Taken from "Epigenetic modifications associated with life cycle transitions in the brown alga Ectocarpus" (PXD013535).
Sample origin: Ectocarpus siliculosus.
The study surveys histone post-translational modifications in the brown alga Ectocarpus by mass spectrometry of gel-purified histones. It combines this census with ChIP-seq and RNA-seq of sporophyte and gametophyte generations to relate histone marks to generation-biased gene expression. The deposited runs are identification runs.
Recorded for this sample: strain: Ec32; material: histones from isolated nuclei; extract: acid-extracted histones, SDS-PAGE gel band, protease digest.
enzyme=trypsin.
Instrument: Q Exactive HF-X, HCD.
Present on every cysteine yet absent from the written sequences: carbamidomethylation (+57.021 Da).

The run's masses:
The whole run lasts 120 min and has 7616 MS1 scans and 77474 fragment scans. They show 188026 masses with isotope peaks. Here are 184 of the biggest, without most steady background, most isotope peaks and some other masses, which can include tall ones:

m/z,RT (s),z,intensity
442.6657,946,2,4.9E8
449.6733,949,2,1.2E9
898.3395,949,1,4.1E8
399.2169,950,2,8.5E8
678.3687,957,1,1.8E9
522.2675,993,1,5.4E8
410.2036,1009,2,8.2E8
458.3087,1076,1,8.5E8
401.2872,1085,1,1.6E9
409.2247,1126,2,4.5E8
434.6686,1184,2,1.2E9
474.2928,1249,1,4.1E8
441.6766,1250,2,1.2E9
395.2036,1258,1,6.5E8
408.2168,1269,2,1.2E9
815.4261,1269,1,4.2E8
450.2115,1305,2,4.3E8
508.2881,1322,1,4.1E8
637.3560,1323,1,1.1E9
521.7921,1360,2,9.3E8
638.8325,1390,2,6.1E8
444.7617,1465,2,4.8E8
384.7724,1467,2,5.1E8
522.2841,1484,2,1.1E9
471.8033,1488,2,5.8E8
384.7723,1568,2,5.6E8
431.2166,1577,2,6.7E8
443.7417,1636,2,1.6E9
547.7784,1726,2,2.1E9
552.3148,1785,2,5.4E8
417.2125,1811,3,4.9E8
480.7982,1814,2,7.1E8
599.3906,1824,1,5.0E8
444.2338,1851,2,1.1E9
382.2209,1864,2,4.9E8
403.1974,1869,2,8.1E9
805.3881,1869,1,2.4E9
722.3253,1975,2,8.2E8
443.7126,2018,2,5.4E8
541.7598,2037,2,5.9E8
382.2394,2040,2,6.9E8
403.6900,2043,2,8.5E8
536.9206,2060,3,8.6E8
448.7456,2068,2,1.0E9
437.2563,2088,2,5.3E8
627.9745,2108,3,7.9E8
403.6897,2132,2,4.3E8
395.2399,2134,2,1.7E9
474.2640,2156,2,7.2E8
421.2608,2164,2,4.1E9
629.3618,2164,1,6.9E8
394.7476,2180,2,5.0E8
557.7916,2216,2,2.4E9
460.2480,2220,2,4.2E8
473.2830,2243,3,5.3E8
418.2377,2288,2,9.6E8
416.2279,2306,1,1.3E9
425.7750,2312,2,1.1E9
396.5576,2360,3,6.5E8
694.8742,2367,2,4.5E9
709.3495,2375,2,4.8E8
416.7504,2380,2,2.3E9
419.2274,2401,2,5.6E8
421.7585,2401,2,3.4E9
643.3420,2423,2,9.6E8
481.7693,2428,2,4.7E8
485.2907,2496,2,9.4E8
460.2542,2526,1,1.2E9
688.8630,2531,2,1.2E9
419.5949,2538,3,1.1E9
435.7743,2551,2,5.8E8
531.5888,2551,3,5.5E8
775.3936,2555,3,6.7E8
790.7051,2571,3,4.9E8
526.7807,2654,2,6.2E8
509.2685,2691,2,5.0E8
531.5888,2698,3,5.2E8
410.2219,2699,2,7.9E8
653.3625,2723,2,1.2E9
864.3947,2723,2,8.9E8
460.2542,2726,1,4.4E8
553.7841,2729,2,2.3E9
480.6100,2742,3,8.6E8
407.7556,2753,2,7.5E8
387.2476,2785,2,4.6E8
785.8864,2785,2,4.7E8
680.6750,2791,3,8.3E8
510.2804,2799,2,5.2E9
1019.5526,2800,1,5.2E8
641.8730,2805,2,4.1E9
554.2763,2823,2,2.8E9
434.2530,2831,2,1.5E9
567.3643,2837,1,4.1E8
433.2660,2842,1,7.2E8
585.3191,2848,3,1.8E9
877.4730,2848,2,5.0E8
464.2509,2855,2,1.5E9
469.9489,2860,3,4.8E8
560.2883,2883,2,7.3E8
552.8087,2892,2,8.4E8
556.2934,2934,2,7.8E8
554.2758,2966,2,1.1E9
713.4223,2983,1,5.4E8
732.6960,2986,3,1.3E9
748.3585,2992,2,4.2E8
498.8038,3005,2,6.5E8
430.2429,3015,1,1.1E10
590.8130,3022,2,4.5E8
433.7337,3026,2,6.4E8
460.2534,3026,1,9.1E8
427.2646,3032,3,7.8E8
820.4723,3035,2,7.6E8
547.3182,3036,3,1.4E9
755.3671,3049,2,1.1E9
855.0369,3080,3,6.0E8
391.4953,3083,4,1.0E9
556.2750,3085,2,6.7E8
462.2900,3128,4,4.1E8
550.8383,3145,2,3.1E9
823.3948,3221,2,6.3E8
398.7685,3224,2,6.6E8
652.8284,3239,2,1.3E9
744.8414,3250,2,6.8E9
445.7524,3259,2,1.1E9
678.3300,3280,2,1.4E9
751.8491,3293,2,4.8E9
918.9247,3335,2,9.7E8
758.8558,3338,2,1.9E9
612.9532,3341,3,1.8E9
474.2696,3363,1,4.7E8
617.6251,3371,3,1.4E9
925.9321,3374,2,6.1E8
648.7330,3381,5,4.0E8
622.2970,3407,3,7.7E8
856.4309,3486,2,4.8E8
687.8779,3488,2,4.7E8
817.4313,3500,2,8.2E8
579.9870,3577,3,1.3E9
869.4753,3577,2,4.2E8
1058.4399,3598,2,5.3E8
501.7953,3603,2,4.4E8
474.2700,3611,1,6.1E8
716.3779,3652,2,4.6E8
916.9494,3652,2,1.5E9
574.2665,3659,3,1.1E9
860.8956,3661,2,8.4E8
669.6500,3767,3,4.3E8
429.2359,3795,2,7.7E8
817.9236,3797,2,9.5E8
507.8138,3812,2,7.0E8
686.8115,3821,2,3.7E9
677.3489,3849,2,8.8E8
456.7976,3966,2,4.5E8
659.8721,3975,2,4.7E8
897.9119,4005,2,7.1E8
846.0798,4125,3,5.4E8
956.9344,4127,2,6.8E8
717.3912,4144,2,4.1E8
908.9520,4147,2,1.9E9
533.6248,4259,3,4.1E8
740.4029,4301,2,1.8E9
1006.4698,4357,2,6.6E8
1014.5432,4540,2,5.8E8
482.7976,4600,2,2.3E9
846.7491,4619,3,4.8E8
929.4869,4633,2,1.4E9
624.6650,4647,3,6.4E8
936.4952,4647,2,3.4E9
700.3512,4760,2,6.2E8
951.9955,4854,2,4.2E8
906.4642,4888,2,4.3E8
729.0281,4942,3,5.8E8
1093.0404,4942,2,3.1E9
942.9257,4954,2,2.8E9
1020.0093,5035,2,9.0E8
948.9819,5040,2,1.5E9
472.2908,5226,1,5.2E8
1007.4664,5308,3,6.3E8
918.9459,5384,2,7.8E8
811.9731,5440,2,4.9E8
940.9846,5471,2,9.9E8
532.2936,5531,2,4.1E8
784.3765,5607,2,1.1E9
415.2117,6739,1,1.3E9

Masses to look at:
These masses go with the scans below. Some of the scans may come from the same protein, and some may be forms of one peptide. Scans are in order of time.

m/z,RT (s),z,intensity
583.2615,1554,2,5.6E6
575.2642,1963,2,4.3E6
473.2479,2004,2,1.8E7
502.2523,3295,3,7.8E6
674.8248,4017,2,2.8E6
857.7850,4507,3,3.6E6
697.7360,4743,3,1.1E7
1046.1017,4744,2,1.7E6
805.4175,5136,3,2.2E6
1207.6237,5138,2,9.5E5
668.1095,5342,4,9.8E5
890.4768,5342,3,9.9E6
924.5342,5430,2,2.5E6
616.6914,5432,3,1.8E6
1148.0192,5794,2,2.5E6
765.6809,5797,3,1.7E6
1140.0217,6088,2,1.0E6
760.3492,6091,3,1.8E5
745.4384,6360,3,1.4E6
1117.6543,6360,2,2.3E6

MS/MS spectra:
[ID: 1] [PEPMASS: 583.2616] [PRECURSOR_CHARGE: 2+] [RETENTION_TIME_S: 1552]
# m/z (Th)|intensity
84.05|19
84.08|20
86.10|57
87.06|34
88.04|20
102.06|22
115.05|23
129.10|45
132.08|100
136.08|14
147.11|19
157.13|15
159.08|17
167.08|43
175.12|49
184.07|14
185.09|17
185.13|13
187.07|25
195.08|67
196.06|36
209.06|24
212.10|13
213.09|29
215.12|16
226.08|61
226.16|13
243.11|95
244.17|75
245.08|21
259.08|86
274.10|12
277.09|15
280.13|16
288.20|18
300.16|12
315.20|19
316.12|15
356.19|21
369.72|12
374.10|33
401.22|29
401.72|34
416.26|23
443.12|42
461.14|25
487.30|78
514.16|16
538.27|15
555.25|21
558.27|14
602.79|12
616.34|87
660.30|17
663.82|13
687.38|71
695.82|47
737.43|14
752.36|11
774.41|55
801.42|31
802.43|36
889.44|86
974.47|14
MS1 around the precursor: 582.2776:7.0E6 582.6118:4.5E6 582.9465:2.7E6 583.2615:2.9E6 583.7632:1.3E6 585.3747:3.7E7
Top candidate: EM[Oxidation]DSAEAQIR
Estimated probability: 0.99
Lower-ranked matches: none found
Source protein: peptidylprolyl isomerase (Esi_0201_0031, D8LI28)
Ions assigned: {"y1": 175.12, "y2": 288.20, "y3": 416.26, "y4": 487.30, "y5": 616.34, "y6": 687.38, "y7": 774.41, "y8": 889.44, "b2": 277.09, "b2-64": 213.09, "b2-18": 259.08, "b3-18": 374.10, "b4-18": 461.14, "a1": 102.06, "DSA internal": 274.10, "imm E-18": 84.05, "imm L/I": 86.10, "imm D": 88.04}

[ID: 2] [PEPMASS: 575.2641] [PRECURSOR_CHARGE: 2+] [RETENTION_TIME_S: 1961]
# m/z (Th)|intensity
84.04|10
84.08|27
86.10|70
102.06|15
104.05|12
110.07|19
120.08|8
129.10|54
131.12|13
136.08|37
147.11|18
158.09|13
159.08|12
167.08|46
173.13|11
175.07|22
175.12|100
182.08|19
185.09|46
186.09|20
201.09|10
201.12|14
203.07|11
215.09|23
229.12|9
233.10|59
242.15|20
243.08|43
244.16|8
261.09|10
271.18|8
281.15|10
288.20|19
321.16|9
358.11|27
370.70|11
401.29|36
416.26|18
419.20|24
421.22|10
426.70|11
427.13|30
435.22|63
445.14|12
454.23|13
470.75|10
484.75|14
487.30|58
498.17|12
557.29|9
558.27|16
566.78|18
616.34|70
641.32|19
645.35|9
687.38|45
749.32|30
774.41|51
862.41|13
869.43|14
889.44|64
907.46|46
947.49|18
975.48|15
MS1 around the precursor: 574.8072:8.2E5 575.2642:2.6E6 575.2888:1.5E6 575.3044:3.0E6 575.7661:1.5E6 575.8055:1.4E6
Relative to scan 1, the neutral mass is about 16.00 Da lighter. The peaks in common include scan 1's y1, y2, y3, y4, y5, y6, y7 and y8. Moved by the same mass: scan 1's b2 to 261.09.
Top candidate: EMDSAEAQIR
Estimated probability: 0.99
Lower-ranked matches: none found
Source protein: peptidylprolyl isomerase (Esi_0201_0031, D8LI28)
Ions assigned: {"y1": 175.12, "y2": 288.20, "y3": 416.26, "y4": 487.30, "y5": 616.34, "y6": 687.38, "y7": 774.41, "y8": 889.44, "b2": 261.09, "y1-17": 158.09, "y2-17": 271.18, "b2-18": 243.08, "b3-18": 358.11, "b4-18": 445.14, "a1": 102.06, "a2": 233.10, "SA internal": 159.08, "DS-28 internal": 175.07, "AE internal": 201.09, "DS internal": 203.07, "QI internal": 242.15, "imm E-18": 84.04, "imm L/I": 86.10, "imm M": 104.05}

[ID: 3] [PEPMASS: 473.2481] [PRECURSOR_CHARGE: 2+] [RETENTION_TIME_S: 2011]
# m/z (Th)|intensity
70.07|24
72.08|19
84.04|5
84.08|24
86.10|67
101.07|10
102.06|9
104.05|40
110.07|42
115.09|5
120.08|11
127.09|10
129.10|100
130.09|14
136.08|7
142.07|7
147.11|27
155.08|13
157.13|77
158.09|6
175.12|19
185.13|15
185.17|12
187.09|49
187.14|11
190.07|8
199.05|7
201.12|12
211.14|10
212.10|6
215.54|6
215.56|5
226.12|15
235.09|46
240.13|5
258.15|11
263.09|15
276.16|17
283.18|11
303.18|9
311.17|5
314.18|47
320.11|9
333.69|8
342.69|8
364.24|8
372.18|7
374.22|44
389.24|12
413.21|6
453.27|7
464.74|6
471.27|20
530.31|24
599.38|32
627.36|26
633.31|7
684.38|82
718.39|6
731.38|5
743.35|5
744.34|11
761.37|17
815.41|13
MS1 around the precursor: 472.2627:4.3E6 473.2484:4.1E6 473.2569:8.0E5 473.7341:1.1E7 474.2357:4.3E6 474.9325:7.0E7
Top candidate: AIQDEIEK
Estimated probability: 0.99
Lower-ranked matches: none found
Source protein: peptidylprolyl isomerase (Esi_0201_0031, D8LI28)
Ions assigned: {"y1": 147.11, "y2": 276.16, "y3": 389.24, "y5": 633.31, "y6": 761.37, "b2": 185.13, "y1-18": 129.10, "y1-17": 130.09, "y2-18": 258.15, "y6-18": 743.35, "y6-17": 744.34, "y6-18(2+)": 372.18, "a2": 157.13, "precursor-17(2+)": 464.74, "imm E-18": 84.04, "imm K-17": 84.08, "imm L/I": 86.10, "imm Q": 101.07, "imm E": 102.06}

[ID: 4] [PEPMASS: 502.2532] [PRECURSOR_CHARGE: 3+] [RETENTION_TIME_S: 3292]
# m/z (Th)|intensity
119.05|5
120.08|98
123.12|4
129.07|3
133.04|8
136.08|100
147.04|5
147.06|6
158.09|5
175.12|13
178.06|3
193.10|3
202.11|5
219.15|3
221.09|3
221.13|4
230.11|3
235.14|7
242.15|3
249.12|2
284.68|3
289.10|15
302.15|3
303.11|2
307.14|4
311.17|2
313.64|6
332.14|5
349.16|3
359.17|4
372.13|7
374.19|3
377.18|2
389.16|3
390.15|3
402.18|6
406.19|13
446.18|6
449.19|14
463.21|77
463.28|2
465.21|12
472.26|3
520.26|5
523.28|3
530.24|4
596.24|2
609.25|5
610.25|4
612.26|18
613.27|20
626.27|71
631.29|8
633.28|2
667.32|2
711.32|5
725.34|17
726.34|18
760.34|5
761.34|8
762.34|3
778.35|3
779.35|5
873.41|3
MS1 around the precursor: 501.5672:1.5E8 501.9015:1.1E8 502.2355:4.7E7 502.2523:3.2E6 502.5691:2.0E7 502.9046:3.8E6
Top candidate: not identified

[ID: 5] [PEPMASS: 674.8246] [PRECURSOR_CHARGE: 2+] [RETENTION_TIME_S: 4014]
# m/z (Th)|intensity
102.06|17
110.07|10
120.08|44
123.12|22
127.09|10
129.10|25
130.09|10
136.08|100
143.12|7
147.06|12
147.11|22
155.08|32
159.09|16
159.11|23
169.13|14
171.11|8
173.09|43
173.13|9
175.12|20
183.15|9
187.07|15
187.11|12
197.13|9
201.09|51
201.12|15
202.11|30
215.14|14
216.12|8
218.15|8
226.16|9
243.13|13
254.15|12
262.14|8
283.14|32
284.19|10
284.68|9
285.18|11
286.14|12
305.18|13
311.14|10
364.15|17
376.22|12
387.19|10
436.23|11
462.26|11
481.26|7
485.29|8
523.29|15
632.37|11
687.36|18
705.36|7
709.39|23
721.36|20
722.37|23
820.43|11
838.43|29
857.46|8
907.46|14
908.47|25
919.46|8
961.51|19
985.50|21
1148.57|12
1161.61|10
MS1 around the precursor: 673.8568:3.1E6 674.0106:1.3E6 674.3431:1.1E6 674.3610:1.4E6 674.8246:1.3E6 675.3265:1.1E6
Top candidate: AEYFESVFASAK
Estimated probability: 0.99
Lower-ranked matches: none found
Source protein: peptidylprolyl isomerase (Esi_0201_0031, D8LI28)
Ions assigned: {"y1": 147.11, "y2": 218.15, "y3": 305.18, "y4": 376.22, "y5": 523.29, "y7": 709.39, "y8": 838.43, "y9": 985.50, "y10": 1148.57, "b2": 201.09, "b3": 364.15, "y1-18": 129.10, "y1-17": 130.09, "y2-17": 201.12, "y8-18": 820.43, "a2": 173.09, "SV-28 internal": 159.11, "SV internal": 187.11, "YF-28 internal": 283.14, "YF internal": 311.14, "imm E": 102.06, "imm F": 120.08, "imm Y": 136.08}

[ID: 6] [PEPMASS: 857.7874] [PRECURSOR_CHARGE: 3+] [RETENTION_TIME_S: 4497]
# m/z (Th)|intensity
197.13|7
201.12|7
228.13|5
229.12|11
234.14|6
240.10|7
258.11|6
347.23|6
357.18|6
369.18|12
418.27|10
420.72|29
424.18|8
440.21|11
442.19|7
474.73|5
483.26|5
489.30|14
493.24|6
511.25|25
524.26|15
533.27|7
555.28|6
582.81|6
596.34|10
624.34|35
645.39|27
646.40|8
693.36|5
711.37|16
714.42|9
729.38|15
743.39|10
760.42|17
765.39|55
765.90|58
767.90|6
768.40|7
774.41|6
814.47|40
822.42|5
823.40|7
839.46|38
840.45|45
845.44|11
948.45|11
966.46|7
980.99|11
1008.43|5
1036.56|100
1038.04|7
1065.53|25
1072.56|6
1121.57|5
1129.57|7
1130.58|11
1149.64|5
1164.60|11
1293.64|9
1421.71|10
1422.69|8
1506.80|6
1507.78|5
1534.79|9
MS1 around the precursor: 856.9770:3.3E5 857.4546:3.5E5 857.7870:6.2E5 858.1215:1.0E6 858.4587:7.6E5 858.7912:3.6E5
Top candidate: RVNYSTTGSVVEQLPVPPAVWDR as its M+1 isotope
Estimated probability: 0.99
Lower-ranked matches: none found
Source protein: peptidylprolyl isomerase (Esi_0201_0031, D8LI28)
Ions assigned: {"y6": 743.39, "y7": 840.45, "y7(2+)": 420.72, "y9": 1036.56, "y10": 1149.64, "b4": 533.27, "b7": 822.42, "b8(2+)": 440.21, "b9": 966.46, "b10": 1065.53, "b11": 1164.60, "b11(2+)": 582.81, "b12": 1293.64, "b13": 1421.71, "b13(2+)": 711.37, "b14": 1534.79, "b14(2+)": 767.90, "y7-17": 823.40, "b9-18": 948.45, "b9-18(2+)": 474.73, "b10-18(2+)": 524.26, "a14": 1506.80, "VEQ internal": 357.18, "b14(2+) M+1": 768.40}

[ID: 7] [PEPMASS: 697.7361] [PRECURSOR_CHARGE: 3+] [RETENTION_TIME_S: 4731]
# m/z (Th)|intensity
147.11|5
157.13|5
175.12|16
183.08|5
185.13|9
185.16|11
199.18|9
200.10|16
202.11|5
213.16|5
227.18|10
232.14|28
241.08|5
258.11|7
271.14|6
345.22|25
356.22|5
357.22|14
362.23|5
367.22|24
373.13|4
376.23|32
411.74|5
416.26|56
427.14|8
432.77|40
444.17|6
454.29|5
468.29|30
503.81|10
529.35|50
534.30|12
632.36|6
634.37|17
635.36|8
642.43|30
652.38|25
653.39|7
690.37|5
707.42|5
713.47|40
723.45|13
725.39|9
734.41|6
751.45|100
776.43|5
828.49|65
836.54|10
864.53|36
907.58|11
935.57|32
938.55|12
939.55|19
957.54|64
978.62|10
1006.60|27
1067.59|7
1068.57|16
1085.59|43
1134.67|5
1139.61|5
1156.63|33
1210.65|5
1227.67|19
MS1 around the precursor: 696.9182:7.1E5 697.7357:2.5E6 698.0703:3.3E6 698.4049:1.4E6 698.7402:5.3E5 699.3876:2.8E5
Top candidate: SRLPPTVLAAQEDALLALGR
Estimated probability: 0.99
Lower-ranked matches: none found
Source protein: peptidylprolyl isomerase (Esi_0201_0031, D8LI28)
Ions assigned: {"y1": 175.12, "y2": 232.14, "y3": 345.22, "y4": 416.26, "y5": 529.35, "y6": 642.43, "y7": 713.47, "y8": 828.49, "y9": 957.54, "y10": 1085.59, "y11": 1156.63, "y12": 1227.67, "b3": 357.22, "b6": 652.38, "b7": 751.45, "b7(2+)": 376.23, "b8": 864.53, "b8(2+)": 432.77, "b9": 935.57, "b9(2+)": 468.29, "b10": 1006.60, "b10(2+)": 503.81, "b12(2+)": 632.36, "b14(2+)": 725.39, "y10-18": 1067.59, "y10-17": 1068.57, "y11-17": 1139.61, "y12-17": 1210.65, "b6-18": 634.37, "b6-17": 635.36, "b7-18(2+)": 367.22, "a7": 723.45, "a8": 836.54, "a9": 907.58, "LA-28 internal": 157.13, "LA internal": 185.13, "VL-28 internal": 185.16, "LL-28 internal": 199.18, "AQ internal": 200.10, "VL internal": 213.16, "LL internal": 227.18, "QE internal": 258.11, "AAQ internal": 271.14, "QED internal": 373.13, "AQED internal": 444.17}

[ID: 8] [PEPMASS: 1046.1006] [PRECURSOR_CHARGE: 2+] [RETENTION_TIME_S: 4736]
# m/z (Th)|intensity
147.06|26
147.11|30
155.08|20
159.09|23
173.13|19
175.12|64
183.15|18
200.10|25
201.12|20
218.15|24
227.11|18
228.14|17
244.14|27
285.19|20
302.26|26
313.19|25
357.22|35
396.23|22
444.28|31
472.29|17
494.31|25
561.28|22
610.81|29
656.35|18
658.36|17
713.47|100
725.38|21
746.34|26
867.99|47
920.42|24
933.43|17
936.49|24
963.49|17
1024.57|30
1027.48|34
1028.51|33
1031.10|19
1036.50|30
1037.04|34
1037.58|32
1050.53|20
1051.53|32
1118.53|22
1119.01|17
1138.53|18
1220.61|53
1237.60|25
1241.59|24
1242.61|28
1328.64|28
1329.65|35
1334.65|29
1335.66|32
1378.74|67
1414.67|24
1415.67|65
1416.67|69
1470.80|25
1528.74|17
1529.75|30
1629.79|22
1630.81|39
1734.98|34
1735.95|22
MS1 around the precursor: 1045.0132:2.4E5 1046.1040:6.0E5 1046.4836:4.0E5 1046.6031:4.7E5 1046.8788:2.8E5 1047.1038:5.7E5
The same neutral mass as scan 7, at another charge and at about the same time. Shared peaks include that scan's b3, y1 and y7.
Top candidate: SRLPPTVLAAQEDALLALGR
Estimated probability: 0.90
Lower-ranked matches: none found
Source protein: peptidylprolyl isomerase (Esi_0201_0031, D8LI28)
Ions assigned: {"y1": 175.12, "y7": 713.47, "y17": 1734.98, "y17(2+)": 867.99, "b2": 244.14, "b3": 357.22, "b13": 1378.74, "b2-17": 227.11, "precursor-17(2+)": 1037.58}

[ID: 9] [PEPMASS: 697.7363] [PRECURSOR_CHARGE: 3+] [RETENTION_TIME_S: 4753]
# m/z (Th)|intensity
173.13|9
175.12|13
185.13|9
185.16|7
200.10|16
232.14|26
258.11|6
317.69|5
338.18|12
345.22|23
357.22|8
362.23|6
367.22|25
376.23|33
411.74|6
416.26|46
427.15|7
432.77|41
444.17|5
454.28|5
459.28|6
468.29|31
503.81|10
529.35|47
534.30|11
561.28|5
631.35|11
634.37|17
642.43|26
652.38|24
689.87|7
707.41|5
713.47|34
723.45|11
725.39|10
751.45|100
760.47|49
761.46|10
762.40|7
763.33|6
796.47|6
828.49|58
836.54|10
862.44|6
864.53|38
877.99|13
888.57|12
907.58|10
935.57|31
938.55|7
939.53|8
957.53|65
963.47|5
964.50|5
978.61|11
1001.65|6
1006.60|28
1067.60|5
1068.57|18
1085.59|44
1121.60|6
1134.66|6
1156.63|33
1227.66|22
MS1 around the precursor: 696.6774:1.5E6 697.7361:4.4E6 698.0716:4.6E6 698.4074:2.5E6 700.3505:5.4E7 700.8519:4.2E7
Same neutral mass as scan 8, in a different charge state and at about the same time. The peaks in common include that scan's b3, y1 and y7.
Top candidate: SRLPPTVLAAQEDALLALGR
Estimated probability: 0.99
Lower-ranked matches: none found
Source protein: peptidylprolyl isomerase (Esi_0201_0031, D8LI28)
Ions assigned: {"y1": 175.12, "y2": 232.14, "y3": 345.22, "y4": 416.26, "y5": 529.35, "y6": 642.43, "y7": 713.47, "y8": 828.49, "y9": 957.53, "y10": 1085.59, "y11": 1156.63, "y12": 1227.66, "b3": 357.22, "b6": 652.38, "b7": 751.45, "b7(2+)": 376.23, "b8": 864.53, "b8(2+)": 432.77, "b9": 935.57, "b9(2+)": 468.29, "b10": 1006.60, "b10(2+)": 503.81, "b11": 1134.66, "b13(2+)": 689.87, "b14(2+)": 725.39, "y9-18": 939.53, "y10-17": 1068.57, "b6-18": 634.37, "b6-18(2+)": 317.69, "b7-18(2+)": 367.22, "b9-18(2+)": 459.28, "a7": 723.45, "a9": 907.58, "a10": 978.61, "LA internal": 185.13, "AQ internal": 200.10, "QE internal": 258.11, "AQED internal": 444.17}

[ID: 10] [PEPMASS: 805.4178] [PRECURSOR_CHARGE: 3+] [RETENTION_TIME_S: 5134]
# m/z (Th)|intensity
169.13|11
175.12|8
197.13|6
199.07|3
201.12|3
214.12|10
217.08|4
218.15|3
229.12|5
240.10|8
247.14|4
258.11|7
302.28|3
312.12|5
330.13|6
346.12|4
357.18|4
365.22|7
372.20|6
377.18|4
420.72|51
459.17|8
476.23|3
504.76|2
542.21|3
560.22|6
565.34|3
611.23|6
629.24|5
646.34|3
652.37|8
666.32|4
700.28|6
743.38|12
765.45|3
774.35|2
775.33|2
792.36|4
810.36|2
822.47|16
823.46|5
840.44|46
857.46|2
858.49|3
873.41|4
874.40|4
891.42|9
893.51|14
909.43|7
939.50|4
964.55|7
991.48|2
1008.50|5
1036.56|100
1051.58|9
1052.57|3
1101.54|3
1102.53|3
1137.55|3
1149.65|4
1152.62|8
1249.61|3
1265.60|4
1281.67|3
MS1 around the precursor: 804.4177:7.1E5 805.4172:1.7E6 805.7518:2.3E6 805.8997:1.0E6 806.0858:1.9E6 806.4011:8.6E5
Top candidate: VNYSTTGSVVEQLPVPPAVWDR
Estimated probability: 0.99
Lower-ranked matches: none found
Source protein: peptidylprolyl isomerase (Esi_0201_0031, D8LI28)
Ions assigned: {"y1": 175.12, "y3": 476.23, "y5": 646.34, "y6": 743.38, "y6(2+)": 372.20, "y7": 840.44, "y7(2+)": 420.72, "y8": 939.50, "y9": 1036.56, "y10": 1149.65, "b2": 214.12, "b3": 377.18, "b8": 810.36, "b9": 909.43, "b10": 1008.50, "b11": 1137.55, "b12": 1265.60, "b8-18": 792.36, "b9-18": 891.42, "b10-17": 991.48, "PV-28 internal": 169.13, "PV internal": 197.13, "VE-28 internal": 201.12, "VE internal": 229.12, "EQ-18 internal": 240.10, "EQ internal": 258.11, "VEQ internal": 357.18, "VPPA internal": 365.22, "PPAVWD internal": 666.32}

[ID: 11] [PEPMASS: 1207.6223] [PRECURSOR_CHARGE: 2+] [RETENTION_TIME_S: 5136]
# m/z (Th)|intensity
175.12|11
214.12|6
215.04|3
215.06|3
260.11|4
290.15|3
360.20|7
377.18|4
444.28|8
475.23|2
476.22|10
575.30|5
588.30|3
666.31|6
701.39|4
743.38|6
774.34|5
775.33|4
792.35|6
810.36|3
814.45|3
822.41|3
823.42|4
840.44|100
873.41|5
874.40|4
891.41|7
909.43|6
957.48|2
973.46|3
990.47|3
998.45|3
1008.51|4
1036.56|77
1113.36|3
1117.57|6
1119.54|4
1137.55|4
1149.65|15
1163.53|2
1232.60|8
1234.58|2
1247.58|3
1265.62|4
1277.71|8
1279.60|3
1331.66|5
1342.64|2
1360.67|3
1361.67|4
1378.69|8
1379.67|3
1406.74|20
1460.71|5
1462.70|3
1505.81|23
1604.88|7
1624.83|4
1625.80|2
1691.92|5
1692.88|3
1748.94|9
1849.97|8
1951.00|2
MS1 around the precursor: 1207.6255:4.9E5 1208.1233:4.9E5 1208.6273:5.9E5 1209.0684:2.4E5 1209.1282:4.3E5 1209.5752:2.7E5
Same neutral mass as scan 10, at another charge and at about the same time. Shared peaks include scan 10's b11, b12, y1, y3, y6, y7, y9 and y10.
Top candidate: VNYSTTGSVVEQLPVPPAVWDR
Estimated probability: 0.99
Lower-ranked matches: none found
Source protein: peptidylprolyl isomerase (Esi_0201_0031, D8LI28)
Ions assigned: {"y1": 175.12, "y2": 290.15, "y3": 476.22, "y4": 575.30, "y6": 743.38, "y7": 840.44, "y9": 1036.56, "y10": 1149.65, "y11": 1277.71, "y12": 1406.74, "y13": 1505.81, "y14": 1604.88, "y15": 1691.92, "y16": 1748.94, "y17": 1849.97, "y18": 1951.00, "b2": 214.12, "b3": 377.18, "b6": 666.31, "b8": 810.36, "b9": 909.43, "b10": 1008.51, "b11": 1137.55, "b12": 1265.62, "b13": 1378.69, "y7-17": 823.42, "b8-18": 792.35, "b9-18": 891.41, "b10-18": 990.47, "b11-18": 1119.54, "b12-18": 1247.58, "b13-18": 1360.67, "b13-17": 1361.67}

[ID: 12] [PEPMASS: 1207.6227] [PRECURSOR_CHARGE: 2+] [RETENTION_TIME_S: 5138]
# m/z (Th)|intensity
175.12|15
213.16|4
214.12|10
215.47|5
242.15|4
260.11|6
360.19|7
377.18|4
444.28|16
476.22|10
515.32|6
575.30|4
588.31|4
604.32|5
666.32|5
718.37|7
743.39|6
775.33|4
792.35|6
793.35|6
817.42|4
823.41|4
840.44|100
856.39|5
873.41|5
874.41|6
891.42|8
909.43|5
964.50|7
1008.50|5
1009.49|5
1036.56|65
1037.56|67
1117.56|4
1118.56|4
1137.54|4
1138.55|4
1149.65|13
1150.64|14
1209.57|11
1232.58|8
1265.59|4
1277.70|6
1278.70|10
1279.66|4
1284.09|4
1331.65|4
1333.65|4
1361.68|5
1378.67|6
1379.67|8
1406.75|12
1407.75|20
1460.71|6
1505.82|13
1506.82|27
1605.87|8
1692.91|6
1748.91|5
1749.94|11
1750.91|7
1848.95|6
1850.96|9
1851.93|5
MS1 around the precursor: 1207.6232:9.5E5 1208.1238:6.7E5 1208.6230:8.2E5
The same neutral mass as scan 10, in a different charge state and at about the same time. The peaks in common include scan 10's b11, b12, y1, y3, y6, y7, y9 and y10.
Top candidate: VNYSTTGSVVEQLPVPPAVWDR
Estimated probability: 0.99
Lower-ranked matches: none found
Source protein: peptidylprolyl isomerase (Esi_0201_0031, D8LI28)
Ions assigned: {"y1": 175.12, "y3": 476.22, "y4": 575.30, "y6": 743.39, "y7": 840.44, "y9": 1036.56, "y10": 1149.65, "y11": 1277.70, "y12": 1406.75, "y13": 1505.82, "b2": 214.12, "b3": 377.18, "b9": 909.43, "b10": 1008.50, "b11": 1137.54, "b12": 1265.59, "b13": 1378.67, "y7-17": 823.41, "b8-18": 792.35, "b8-17": 793.35, "b9-18": 891.42, "b17-18": 1750.91, "QL internal": 242.15, "PPAVWD internal": 666.32, "y9 M+1": 1037.56, "b11 M+1": 1138.55, "y10 M+1": 1150.64, "b13 M+1": 1379.67, "y12 M+1": 1407.75}

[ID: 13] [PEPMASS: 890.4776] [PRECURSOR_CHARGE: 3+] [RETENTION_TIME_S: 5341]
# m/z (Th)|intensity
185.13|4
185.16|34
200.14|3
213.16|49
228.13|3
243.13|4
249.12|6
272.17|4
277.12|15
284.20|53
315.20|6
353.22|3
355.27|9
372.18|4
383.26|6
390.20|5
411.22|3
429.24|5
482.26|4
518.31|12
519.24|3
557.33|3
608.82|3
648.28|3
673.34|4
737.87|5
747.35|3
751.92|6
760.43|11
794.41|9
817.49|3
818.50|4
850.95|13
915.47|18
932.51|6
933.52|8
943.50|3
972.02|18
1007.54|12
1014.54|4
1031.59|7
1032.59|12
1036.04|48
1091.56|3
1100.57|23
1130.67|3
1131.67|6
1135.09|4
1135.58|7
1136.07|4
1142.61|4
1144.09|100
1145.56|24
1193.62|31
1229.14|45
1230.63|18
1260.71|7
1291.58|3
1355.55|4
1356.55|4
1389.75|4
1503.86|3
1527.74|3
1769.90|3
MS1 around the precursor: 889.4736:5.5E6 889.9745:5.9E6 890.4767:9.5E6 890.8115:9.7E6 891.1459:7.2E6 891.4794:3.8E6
Top candidate: VLAVSEGALEILEEQRGDIEPVFR
Estimated probability: 0.99
Lower-ranked matches: none found
Source protein: peptidylprolyl isomerase (Esi_0201_0031, D8LI28)
Ions assigned: {"y4": 518.31, "y6": 760.43, "y10(2+)": 608.82, "y11(2+)": 673.34, "y12(2+)": 737.87, "y13(2+)": 794.41, "y14(2+)": 850.95, "y15(2+)": 915.47, "y16(2+)": 972.02, "y17(2+)": 1007.54, "y18(2+)": 1036.04, "y19(2+)": 1100.57, "y20(2+)": 1144.09, "y21(2+)": 1193.62, "y22(2+)": 1229.14, "b2": 213.16, "b3": 284.20, "b4": 383.26, "y19-18(2+)": 1091.56, "a2": 185.16, "a4": 355.27, "LA internal": 185.13, "LE internal": 243.13, "LEE internal": 372.18}
Another precursor seems to contribute: FELEEVVDFLKNPAK (2+), giving b2 277.12, y3 315.20, b3 390.20, y4 429.24, b6 747.35, y7 817.49, y9 1031.59

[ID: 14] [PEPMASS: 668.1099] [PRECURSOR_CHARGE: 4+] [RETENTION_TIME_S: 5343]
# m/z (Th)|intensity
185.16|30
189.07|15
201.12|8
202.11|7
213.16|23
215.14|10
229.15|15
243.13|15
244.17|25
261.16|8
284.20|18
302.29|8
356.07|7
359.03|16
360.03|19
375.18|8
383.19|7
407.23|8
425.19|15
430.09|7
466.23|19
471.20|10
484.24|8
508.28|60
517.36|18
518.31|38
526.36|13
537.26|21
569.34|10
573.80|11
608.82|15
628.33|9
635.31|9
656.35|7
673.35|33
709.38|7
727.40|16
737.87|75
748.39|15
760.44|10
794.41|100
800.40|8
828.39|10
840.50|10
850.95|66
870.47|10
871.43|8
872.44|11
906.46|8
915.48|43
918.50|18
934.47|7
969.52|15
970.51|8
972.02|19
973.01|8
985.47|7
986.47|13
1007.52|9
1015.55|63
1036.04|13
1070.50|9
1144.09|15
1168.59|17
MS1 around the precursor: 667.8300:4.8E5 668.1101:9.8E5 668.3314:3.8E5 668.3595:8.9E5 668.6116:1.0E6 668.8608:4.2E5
The same neutral mass as scan 13, at another charge and at about the same time. Shared peaks include scan 13's y11(2+), y12(2+), y13(2+), y14(2+), y15(2+), y16(2+), y18(2+) and y20(2+).
Top candidate: VLAVSEGALEILEEQRGDIEPVFR
Estimated probability: 0.99
Lower-ranked matches: none found
Source protein: peptidylprolyl isomerase (Esi_0201_0031, D8LI28)
Ions assigned: {"y4": 518.31, "y6": 760.44, "y10(2+)": 608.82, "y11(2+)": 673.35, "y12(2+)": 737.87, "y13(2+)": 794.41, "y14(2+)": 850.95, "y15(2+)": 915.48, "y16(2+)": 972.02, "y18(2+)": 1036.04, "y20(2+)": 1144.09, "b2": 213.16, "b3": 284.20, "b8": 727.40, "b10": 969.52, "y15-18(2+)": 906.46, "b8-18": 709.38, "a2": 185.16, "LE-28 internal": 215.14, "LE internal": 243.13}

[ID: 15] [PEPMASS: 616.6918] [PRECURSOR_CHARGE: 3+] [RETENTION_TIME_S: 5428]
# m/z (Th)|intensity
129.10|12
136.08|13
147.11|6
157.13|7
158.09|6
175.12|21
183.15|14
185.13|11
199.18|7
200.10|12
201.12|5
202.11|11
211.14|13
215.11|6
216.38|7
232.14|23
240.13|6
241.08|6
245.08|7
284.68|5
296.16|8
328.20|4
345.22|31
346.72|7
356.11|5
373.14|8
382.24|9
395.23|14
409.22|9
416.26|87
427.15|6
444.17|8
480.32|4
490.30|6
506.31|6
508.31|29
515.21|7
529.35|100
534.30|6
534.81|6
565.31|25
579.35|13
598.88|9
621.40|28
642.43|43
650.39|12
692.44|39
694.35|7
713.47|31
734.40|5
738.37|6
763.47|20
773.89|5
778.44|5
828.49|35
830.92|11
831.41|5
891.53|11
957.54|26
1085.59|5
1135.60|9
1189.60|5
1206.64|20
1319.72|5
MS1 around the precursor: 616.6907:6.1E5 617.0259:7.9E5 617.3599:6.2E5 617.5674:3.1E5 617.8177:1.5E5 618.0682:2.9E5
Compared with scan 7, this peptide measures about 243.13 Da lighter. The peaks in common include scan 7's y3, y4, y5, y6, y7, y8, y9 and y10. Moved by the same mass: scan 7's b7 to 508.31 (b5 here), b8 to 621.40 (b6 here), b9 to 692.44 (b7 here), b10 to 763.47 (b8 here).
Top candidate: LPPTVLAAQEDALLALGR
Estimated probability: 0.98
Lower-ranked matches: none found
Source protein: peptidylprolyl isomerase (Esi_0201_0031, D8LI28)
Ions assigned: {"y1": 175.12, "y2": 232.14, "y3": 345.22, "y4": 416.26, "y5": 529.35, "y6": 642.43, "y7": 713.47, "y8": 828.49, "y9": 957.54, "y10": 1085.59, "b2": 211.14, "b5": 508.31, "b6": 621.40, "b7": 692.44, "b8": 763.47, "b9": 891.53, "b11": 1135.60, "b12": 1206.64, "b13": 1319.72, "y1-17": 158.09, "y2-17": 215.11, "y3-17": 328.20, "y10-18(2+)": 534.30, "b5-18": 490.30, "b12-17": 1189.60, "a2": 183.15, "a5": 480.32, "LA-28 internal": 157.13, "LA internal": 185.13, "AQ internal": 200.10, "TV internal": 201.12, "ED internal": 245.08, "PPT internal": 296.16, "QED internal": 373.14, "PPTV internal": 395.23, "AQED internal": 444.17, "PPTVLA internal": 579.35}

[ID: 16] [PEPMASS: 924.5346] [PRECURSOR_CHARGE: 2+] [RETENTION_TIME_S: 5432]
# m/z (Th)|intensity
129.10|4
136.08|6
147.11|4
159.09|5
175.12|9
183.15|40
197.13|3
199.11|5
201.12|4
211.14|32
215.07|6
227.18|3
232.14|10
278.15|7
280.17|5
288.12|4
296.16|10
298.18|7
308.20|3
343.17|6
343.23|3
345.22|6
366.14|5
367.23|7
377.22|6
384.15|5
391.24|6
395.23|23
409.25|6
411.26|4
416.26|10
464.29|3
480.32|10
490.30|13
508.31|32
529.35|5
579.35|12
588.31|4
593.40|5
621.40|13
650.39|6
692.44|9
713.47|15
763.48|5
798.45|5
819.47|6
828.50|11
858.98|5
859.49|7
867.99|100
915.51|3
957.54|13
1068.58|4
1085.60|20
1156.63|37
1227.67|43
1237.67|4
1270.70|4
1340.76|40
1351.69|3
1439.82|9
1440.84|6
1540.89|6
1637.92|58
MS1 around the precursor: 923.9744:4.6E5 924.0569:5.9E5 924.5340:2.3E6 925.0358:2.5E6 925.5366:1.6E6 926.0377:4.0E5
The same neutral mass as scan 15, in a different charge state and at about the same time. The peaks in common include that scan's y2, y3, y4, y5, y7, y8, y9 and y10.
Top candidate: LPPTVLAAQEDALLALGR
Estimated probability: 0.99
Lower-ranked matches: none found
Source protein: peptidylprolyl isomerase (Esi_0201_0031, D8LI28)
Ions assigned: {"y1": 175.12, "y2": 232.14, "y3": 345.22, "y4": 416.26, "y5": 529.35, "y7": 713.47, "y8": 828.50, "y9": 957.54, "y10": 1085.60, "y11": 1156.63, "y12": 1227.67, "y13": 1340.76, "y14": 1439.82, "y15": 1540.89, "y16": 1637.92, "y16(2+)": 819.47, "y17(2+)": 867.99, "b2": 211.14, "b3": 308.20, "b4": 409.25, "b5": 508.31, "b6": 621.40, "b7": 692.44, "y10-17": 1068.58, "y17-18(2+)": 858.98, "b4-18": 391.24, "b5-18": 490.30, "a2": 183.15, "a5": 480.32, "a6": 593.40, "PT internal": 199.11, "TV internal": 201.12, "LL internal": 227.18, "PPT-18 internal": 278.15, "PTV-18 internal": 280.17, "PPT internal": 296.16, "PTV internal": 298.18, "PPTV internal": 395.23, "PTVL internal": 411.26, "PPTVLA internal": 579.35, "y17-18(2+) M+1": 859.49}

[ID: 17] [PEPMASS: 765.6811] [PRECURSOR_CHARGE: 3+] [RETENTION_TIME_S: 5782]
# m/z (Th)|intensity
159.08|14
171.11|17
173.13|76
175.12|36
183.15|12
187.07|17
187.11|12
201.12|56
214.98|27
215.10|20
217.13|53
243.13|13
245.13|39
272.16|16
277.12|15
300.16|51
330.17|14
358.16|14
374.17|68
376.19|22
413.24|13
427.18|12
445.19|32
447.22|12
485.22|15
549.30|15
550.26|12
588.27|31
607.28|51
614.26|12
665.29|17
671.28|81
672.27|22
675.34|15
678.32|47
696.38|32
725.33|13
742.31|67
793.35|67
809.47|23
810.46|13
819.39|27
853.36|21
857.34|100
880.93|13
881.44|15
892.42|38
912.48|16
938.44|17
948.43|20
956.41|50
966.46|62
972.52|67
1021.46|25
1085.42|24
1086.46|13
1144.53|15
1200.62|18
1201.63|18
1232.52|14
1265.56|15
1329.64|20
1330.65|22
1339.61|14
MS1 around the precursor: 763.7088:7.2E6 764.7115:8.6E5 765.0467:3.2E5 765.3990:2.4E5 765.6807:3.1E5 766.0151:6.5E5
Top candidate: IGELFDSGFPFEVDAGEM[Oxidation]YR
Estimated probability: 0.99
Lower-ranked matches: none found
Source protein: peptidylprolyl isomerase (Esi_0201_0031, D8LI28)
Ions assigned: {"y1": 175.12, "y3": 485.22, "y4": 614.26, "y5": 671.28, "y6": 742.31, "y7": 857.34, "y8": 956.41, "y10": 1232.52, "y11(2+)": 665.29, "b2": 171.11, "b3": 300.16, "b4": 413.24, "b6": 675.34, "b8": 819.39, "b9": 966.46, "b12": 1339.61, "y4-64": 550.26, "y5-64": 607.28, "y6-64": 678.32, "y7-64": 793.35, "y8-64": 892.42, "y9-64": 1021.46, "b9-18": 948.43, "a3": 272.16, "PFE internal": 374.17, "GELF internal": 447.22, "PFEVD internal": 588.27}
Another precursor seems to contribute: SLEDIYLFSMAIK (2+), giving b2 201.12, b3 330.17, b4 445.19, y5 549.30, y6 696.38, y8 972.52

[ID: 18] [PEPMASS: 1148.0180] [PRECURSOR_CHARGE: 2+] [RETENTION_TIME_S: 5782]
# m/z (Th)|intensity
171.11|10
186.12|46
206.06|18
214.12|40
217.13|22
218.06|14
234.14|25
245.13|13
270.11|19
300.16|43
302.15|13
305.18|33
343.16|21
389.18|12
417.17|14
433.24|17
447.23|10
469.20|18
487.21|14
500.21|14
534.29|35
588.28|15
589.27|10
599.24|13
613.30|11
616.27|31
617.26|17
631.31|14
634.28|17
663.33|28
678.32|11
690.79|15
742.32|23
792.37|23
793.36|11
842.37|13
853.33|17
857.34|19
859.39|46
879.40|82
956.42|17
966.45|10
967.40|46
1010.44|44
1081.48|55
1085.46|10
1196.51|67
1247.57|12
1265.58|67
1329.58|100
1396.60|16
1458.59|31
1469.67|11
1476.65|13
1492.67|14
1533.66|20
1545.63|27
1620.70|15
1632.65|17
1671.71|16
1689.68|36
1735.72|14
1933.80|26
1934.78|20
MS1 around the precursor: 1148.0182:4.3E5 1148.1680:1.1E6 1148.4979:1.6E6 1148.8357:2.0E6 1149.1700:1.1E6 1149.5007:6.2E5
Same neutral mass as scan 17, in a different charge state and at about the same time. Shared peaks include scan 17's b2, b3, b9, y6, y7 and y8.
Top candidate: IGELFDSGFPFEVDAGEM[Oxidation]YR
Estimated probability: 0.99
Lower-ranked matches: none found
Source protein: peptidylprolyl isomerase (Esi_0201_0031, D8LI28)
Ions assigned: {"y6": 742.32, "y7": 857.34, "y8": 956.42, "y9": 1085.46, "y11": 1329.58, "y12": 1476.65, "y13": 1533.66, "y14": 1620.70, "y15": 1735.72, "b2": 171.11, "b3": 300.16, "b9": 966.45, "y6-64": 678.32, "y11-64": 1265.58, "y13-64": 1469.67}

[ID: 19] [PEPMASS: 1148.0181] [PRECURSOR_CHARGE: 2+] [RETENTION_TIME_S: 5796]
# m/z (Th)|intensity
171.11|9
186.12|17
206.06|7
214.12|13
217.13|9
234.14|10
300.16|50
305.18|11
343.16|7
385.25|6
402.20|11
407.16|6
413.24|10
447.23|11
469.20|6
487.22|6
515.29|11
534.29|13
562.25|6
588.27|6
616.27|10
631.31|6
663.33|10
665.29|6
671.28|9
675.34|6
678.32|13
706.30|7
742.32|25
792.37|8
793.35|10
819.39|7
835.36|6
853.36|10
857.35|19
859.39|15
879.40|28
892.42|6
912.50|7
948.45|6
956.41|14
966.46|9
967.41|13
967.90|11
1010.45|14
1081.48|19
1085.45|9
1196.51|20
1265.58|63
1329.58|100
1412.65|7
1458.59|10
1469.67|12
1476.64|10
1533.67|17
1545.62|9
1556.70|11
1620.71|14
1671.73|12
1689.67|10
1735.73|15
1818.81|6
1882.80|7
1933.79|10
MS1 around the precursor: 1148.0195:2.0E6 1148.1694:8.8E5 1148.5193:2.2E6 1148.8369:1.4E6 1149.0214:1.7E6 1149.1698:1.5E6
Same neutral mass as scan 17, in a different charge state and at about the same time. Recurring here: scan 17's b6, b8, b9, y5, y6, y7, y8 and y11(2+).
Top candidate: IGELFDSGFPFEVDAGEM[Oxidation]YR
Estimated probability: 0.99
Lower-ranked matches: none found
Source protein: peptidylprolyl isomerase (Esi_0201_0031, D8LI28)
Ions assigned: {"y5": 671.28, "y6": 742.32, "y7": 857.35, "y8": 956.41, "y9": 1085.45, "y11": 1329.58, "y11(2+)": 665.29, "y12": 1476.64, "y13": 1533.67, "y14": 1620.71, "y15": 1735.73, "y16": 1882.80, "b2": 171.11, "b3": 300.16, "b4": 413.24, "b6": 675.34, "b8": 819.39, "b9": 966.46, "y6-64": 678.32, "y8-64": 892.42, "y11-64": 1265.58, "y12-64": 1412.65, "y13-64": 1469.67, "y14-64": 1556.70, "y15-64": 1671.73, "y16-64": 1818.81, "b9-18": 948.45, "a4": 385.25, "VDAG internal": 343.16, "FDSG internal": 407.16, "GELF internal": 447.23}

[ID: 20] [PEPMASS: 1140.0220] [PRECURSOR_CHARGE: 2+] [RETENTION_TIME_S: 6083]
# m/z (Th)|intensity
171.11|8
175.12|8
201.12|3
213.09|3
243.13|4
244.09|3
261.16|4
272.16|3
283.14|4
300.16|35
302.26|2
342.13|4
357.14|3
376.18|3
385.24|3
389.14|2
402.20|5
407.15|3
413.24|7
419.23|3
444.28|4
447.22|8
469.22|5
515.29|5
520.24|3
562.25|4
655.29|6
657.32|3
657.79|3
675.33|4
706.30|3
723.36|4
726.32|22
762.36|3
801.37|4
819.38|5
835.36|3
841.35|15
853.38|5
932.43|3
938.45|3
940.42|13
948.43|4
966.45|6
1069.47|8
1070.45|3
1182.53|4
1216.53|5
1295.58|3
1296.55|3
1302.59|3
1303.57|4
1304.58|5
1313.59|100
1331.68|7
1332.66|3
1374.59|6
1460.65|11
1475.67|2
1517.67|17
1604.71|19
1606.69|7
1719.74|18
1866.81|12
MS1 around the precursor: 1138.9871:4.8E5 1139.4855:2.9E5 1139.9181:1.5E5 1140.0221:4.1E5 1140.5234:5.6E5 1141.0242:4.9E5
Against scan 18, the neutral mass is about 15.99 Da lighter. Shared peaks include that scan's b2, b3 and b9. Shifted by that mass: scan 18's y6 to 726.32, y7 to 841.35, y8 to 940.42, y9 to 1069.47, y11 to 1313.59.
Top candidate: IGELFDSGFPFEVDAGEMYR
Estimated probability: 0.99
Lower-ranked matches: none found
Source protein: peptidylprolyl isomerase (Esi_0201_0031, D8LI28)
Ions assigned: {"y1": 175.12, "y3": 469.22, "y5": 655.29, "y6": 726.32, "y7": 841.35, "y8": 940.42, "y9": 1069.47, "y10": 1216.53, "y11": 1313.59, "y12": 1460.65, "y13": 1517.67, "y14": 1604.71, "y15": 1719.74, "y16": 1866.81, "b2": 171.11, "b3": 300.16, "b4": 413.24, "b6": 675.33, "b7": 762.36, "b8": 819.38, "b9": 966.45, "y11-18": 1295.58, "y11-17": 1296.55, "b8-18": 801.37, "a3": 272.16, "a4": 385.24, "EL internal": 243.13, "DAG internal": 244.09, "LF internal": 261.16, "LFD internal": 376.18, "FDSG internal": 407.15, "GELF internal": 447.22}

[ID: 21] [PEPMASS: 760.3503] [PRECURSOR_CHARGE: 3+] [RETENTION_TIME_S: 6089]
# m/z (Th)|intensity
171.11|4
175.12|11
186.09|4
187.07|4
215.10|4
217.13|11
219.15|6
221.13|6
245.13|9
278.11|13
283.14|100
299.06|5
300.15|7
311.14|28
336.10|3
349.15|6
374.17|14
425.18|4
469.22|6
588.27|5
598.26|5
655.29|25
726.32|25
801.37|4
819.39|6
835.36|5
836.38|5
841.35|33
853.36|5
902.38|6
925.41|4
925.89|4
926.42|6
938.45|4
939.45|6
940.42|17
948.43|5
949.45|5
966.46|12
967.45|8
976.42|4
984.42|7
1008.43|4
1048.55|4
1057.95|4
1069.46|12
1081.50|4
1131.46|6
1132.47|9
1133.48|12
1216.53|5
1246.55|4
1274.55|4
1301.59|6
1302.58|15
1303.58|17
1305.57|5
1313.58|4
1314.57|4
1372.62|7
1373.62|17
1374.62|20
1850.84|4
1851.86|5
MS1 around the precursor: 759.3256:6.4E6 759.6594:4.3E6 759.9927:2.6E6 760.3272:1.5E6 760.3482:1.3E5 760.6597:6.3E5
Same neutral mass as scan 20, in a different charge state and at about the same time. Shared peaks include scan 20's y3, y5, y6, y7, y8, y9, y10 and y11.
Top candidate: IGELFDSGFPFEVDAGEMYR
Estimated probability: 0.99
Lower-ranked matches: none found
Source protein: peptidylprolyl isomerase (Esi_0201_0031, D8LI28)
Ions assigned: {"y1": 175.12, "y3": 469.22, "y4": 598.26, "y5": 655.29, "y6": 726.32, "y7": 841.35, "y8": 940.42, "y9": 1069.46, "y10": 1216.53, "y11": 1313.58, "b2": 171.11, "b3": 300.15, "b8": 819.39, "b9": 966.46, "b8-18": 801.37, "PFE internal": 374.17, "PFEVD internal": 588.27}

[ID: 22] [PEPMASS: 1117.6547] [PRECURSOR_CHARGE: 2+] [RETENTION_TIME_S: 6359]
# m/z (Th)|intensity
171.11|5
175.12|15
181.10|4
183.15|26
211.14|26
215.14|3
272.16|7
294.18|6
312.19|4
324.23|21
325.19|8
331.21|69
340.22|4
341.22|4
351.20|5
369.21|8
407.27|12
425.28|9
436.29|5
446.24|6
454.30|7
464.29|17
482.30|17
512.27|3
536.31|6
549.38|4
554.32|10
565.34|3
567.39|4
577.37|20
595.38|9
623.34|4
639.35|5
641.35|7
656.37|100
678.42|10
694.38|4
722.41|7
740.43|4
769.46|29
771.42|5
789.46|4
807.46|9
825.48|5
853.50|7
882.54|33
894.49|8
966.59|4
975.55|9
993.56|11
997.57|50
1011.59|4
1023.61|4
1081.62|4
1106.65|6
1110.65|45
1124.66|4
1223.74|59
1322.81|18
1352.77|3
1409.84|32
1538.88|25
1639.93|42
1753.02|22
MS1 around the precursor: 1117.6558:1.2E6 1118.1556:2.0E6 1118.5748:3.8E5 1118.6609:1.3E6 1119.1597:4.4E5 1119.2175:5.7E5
Top candidate: LGTPILTESVLLDLLPIDGVR
Estimated probability: 0.99
Lower-ranked matches: none found
Source protein: peptidylprolyl isomerase (Esi_0201_0031, D8LI28)
Ions assigned: {"y1": 175.12, "y3": 331.21, "y4": 446.24, "y6": 656.37, "y7": 769.46, "y8": 882.54, "y9": 997.57, "y10": 1110.65, "y11": 1223.74, "y12": 1322.81, "y13": 1409.84, "y14": 1538.88, "y15": 1639.93, "y16": 1753.02, "b2": 171.11, "b3": 272.16, "b4": 369.21, "b5": 482.30, "b6": 595.38, "b11": 1124.66, "b13": 1352.77, "y6-17": 639.35, "b4-18": 351.20, "b5-18": 464.29, "b6-18": 577.37, "b7-18": 678.42, "b8-18": 807.46, "b9-18": 894.49, "b10-18": 993.56, "b11-18": 1106.65, "a4": 341.22, "a5": 454.30, "a6": 567.39, "PI-28 internal": 183.15, "PI internal": 211.14, "LT internal": 215.14, "TPI-18 internal": 294.18, "TPI internal": 312.19, "PIL internal": 324.23, "TPIL internal": 425.28, "PILTE internal": 554.32, "PILTES internal": 641.35}

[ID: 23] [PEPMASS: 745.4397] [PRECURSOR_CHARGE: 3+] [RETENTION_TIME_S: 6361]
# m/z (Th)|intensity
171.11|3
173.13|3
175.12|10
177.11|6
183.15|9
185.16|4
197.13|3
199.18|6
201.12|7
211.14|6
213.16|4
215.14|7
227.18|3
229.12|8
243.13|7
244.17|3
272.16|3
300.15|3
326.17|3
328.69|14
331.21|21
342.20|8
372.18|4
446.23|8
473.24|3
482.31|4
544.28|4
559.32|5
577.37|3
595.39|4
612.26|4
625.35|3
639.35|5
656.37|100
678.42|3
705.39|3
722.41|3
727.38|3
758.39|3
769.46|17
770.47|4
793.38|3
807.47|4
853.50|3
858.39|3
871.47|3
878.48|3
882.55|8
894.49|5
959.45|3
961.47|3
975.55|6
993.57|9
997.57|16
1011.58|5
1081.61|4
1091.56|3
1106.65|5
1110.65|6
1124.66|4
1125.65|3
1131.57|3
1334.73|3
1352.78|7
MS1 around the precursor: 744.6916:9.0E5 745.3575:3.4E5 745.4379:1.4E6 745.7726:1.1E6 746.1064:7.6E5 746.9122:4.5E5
Same neutral mass as scan 22, in a different charge state and at about the same time. Recurring here: that scan's y1, y3, y4, y6, y7, y8, y9 and y10.
Top candidate: LGTPILTESVLLDLLPIDGVR
Estimated probability: 0.99
Lower-ranked matches: none found
Source protein: peptidylprolyl isomerase (Esi_0201_0031, D8LI28)
Ions assigned: {"y1": 175.12, "y3": 331.21, "y4": 446.23, "y5": 559.32, "y6": 656.37, "y6(2+)": 328.69, "y7": 769.46, "y8": 882.55, "y9": 997.57, "y10": 1110.65, "b2": 171.11, "b3": 272.16, "b5": 482.31, "b6": 595.39, "b10": 1011.58, "b11": 1124.66, "b13": 1352.78, "y6-17": 639.35, "b6-18": 577.37, "b7-18": 678.42, "b8-18": 807.47, "b9-18": 894.49, "b10-18": 993.57, "b11-18": 1106.65, "a3": 244.17, "PI-28 internal": 183.15, "VL-28 internal": 185.16, "LT-18 internal": 197.13, "IL-28 internal": 199.18, "LD-28 internal": 201.12, "PI internal": 211.14, "VL internal": 213.16, "LT internal": 215.14, "IL internal": 227.18, "LD internal": 229.12, "PID internal": 326.17, "LLD internal": 342.20}

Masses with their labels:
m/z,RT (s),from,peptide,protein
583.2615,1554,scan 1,EM[Oxidation]DSAEAQIR,peptidylprolyl isomerase (D8LI28)
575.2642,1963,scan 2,EMDSAEAQIR,peptidylprolyl isomerase (D8LI28)
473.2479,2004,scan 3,AIQDEIEK,peptidylprolyl isomerase (D8LI28)
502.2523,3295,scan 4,unknown,-
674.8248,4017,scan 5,AEYFESVFASAK,peptidylprolyl isomerase (D8LI28)
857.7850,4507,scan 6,RVNYSTTGSVVEQLPVPPAVWDR as its M+1 isotope,peptidylprolyl isomerase (D8LI28)
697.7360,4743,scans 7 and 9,SRLPPTVLAAQEDALLALGR,peptidylprolyl isomerase (D8LI28)
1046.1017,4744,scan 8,SRLPPTVLAAQEDALLALGR,peptidylprolyl isomerase (D8LI28)
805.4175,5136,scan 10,VNYSTTGSVVEQLPVPPAVWDR,peptidylprolyl isomerase (D8LI28)
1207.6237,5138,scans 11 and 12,VNYSTTGSVVEQLPVPPAVWDR,peptidylprolyl isomerase (D8LI28)
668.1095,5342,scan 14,VLAVSEGALEILEEQRGDIEPVFR,peptidylprolyl isomerase (D8LI28)
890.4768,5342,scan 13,VLAVSEGALEILEEQRGDIEPVFR,peptidylprolyl isomerase (D8LI28)
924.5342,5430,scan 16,LPPTVLAAQEDALLALGR,peptidylprolyl isomerase (D8LI28)
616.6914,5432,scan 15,LPPTVLAAQEDALLALGR,peptidylprolyl isomerase (D8LI28)
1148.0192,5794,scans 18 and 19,IGELFDSGFPFEVDAGEM[Oxidation]YR,peptidylprolyl isomerase (D8LI28)
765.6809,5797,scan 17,IGELFDSGFPFEVDAGEM[Oxidation]YR,peptidylprolyl isomerase (D8LI28)
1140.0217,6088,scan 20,IGELFDSGFPFEVDAGEMYR,peptidylprolyl isomerase (D8LI28)
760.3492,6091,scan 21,IGELFDSGFPFEVDAGEMYR,peptidylprolyl isomerase (D8LI28)
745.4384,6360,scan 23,LGTPILTESVLLDLLPIDGVR,peptidylprolyl isomerase (D8LI28)
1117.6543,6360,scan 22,LGTPILTESVLLDLLPIDGVR,peptidylprolyl isomerase (D8LI28)

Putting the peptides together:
- Scans 1, 2, 3, 5, 6, 7, 8, 9, 10, 11, 12, 13, 14, 15, 16, 17, 18, 19, 20, 21, 22 and 23: 10 peptides of peptidylprolyl isomerase (Esi_0201_0031, D8LI28). These scans cover residues 38-58, 64-71, 81-137, 139-150 and 162-201 of its 443 residues.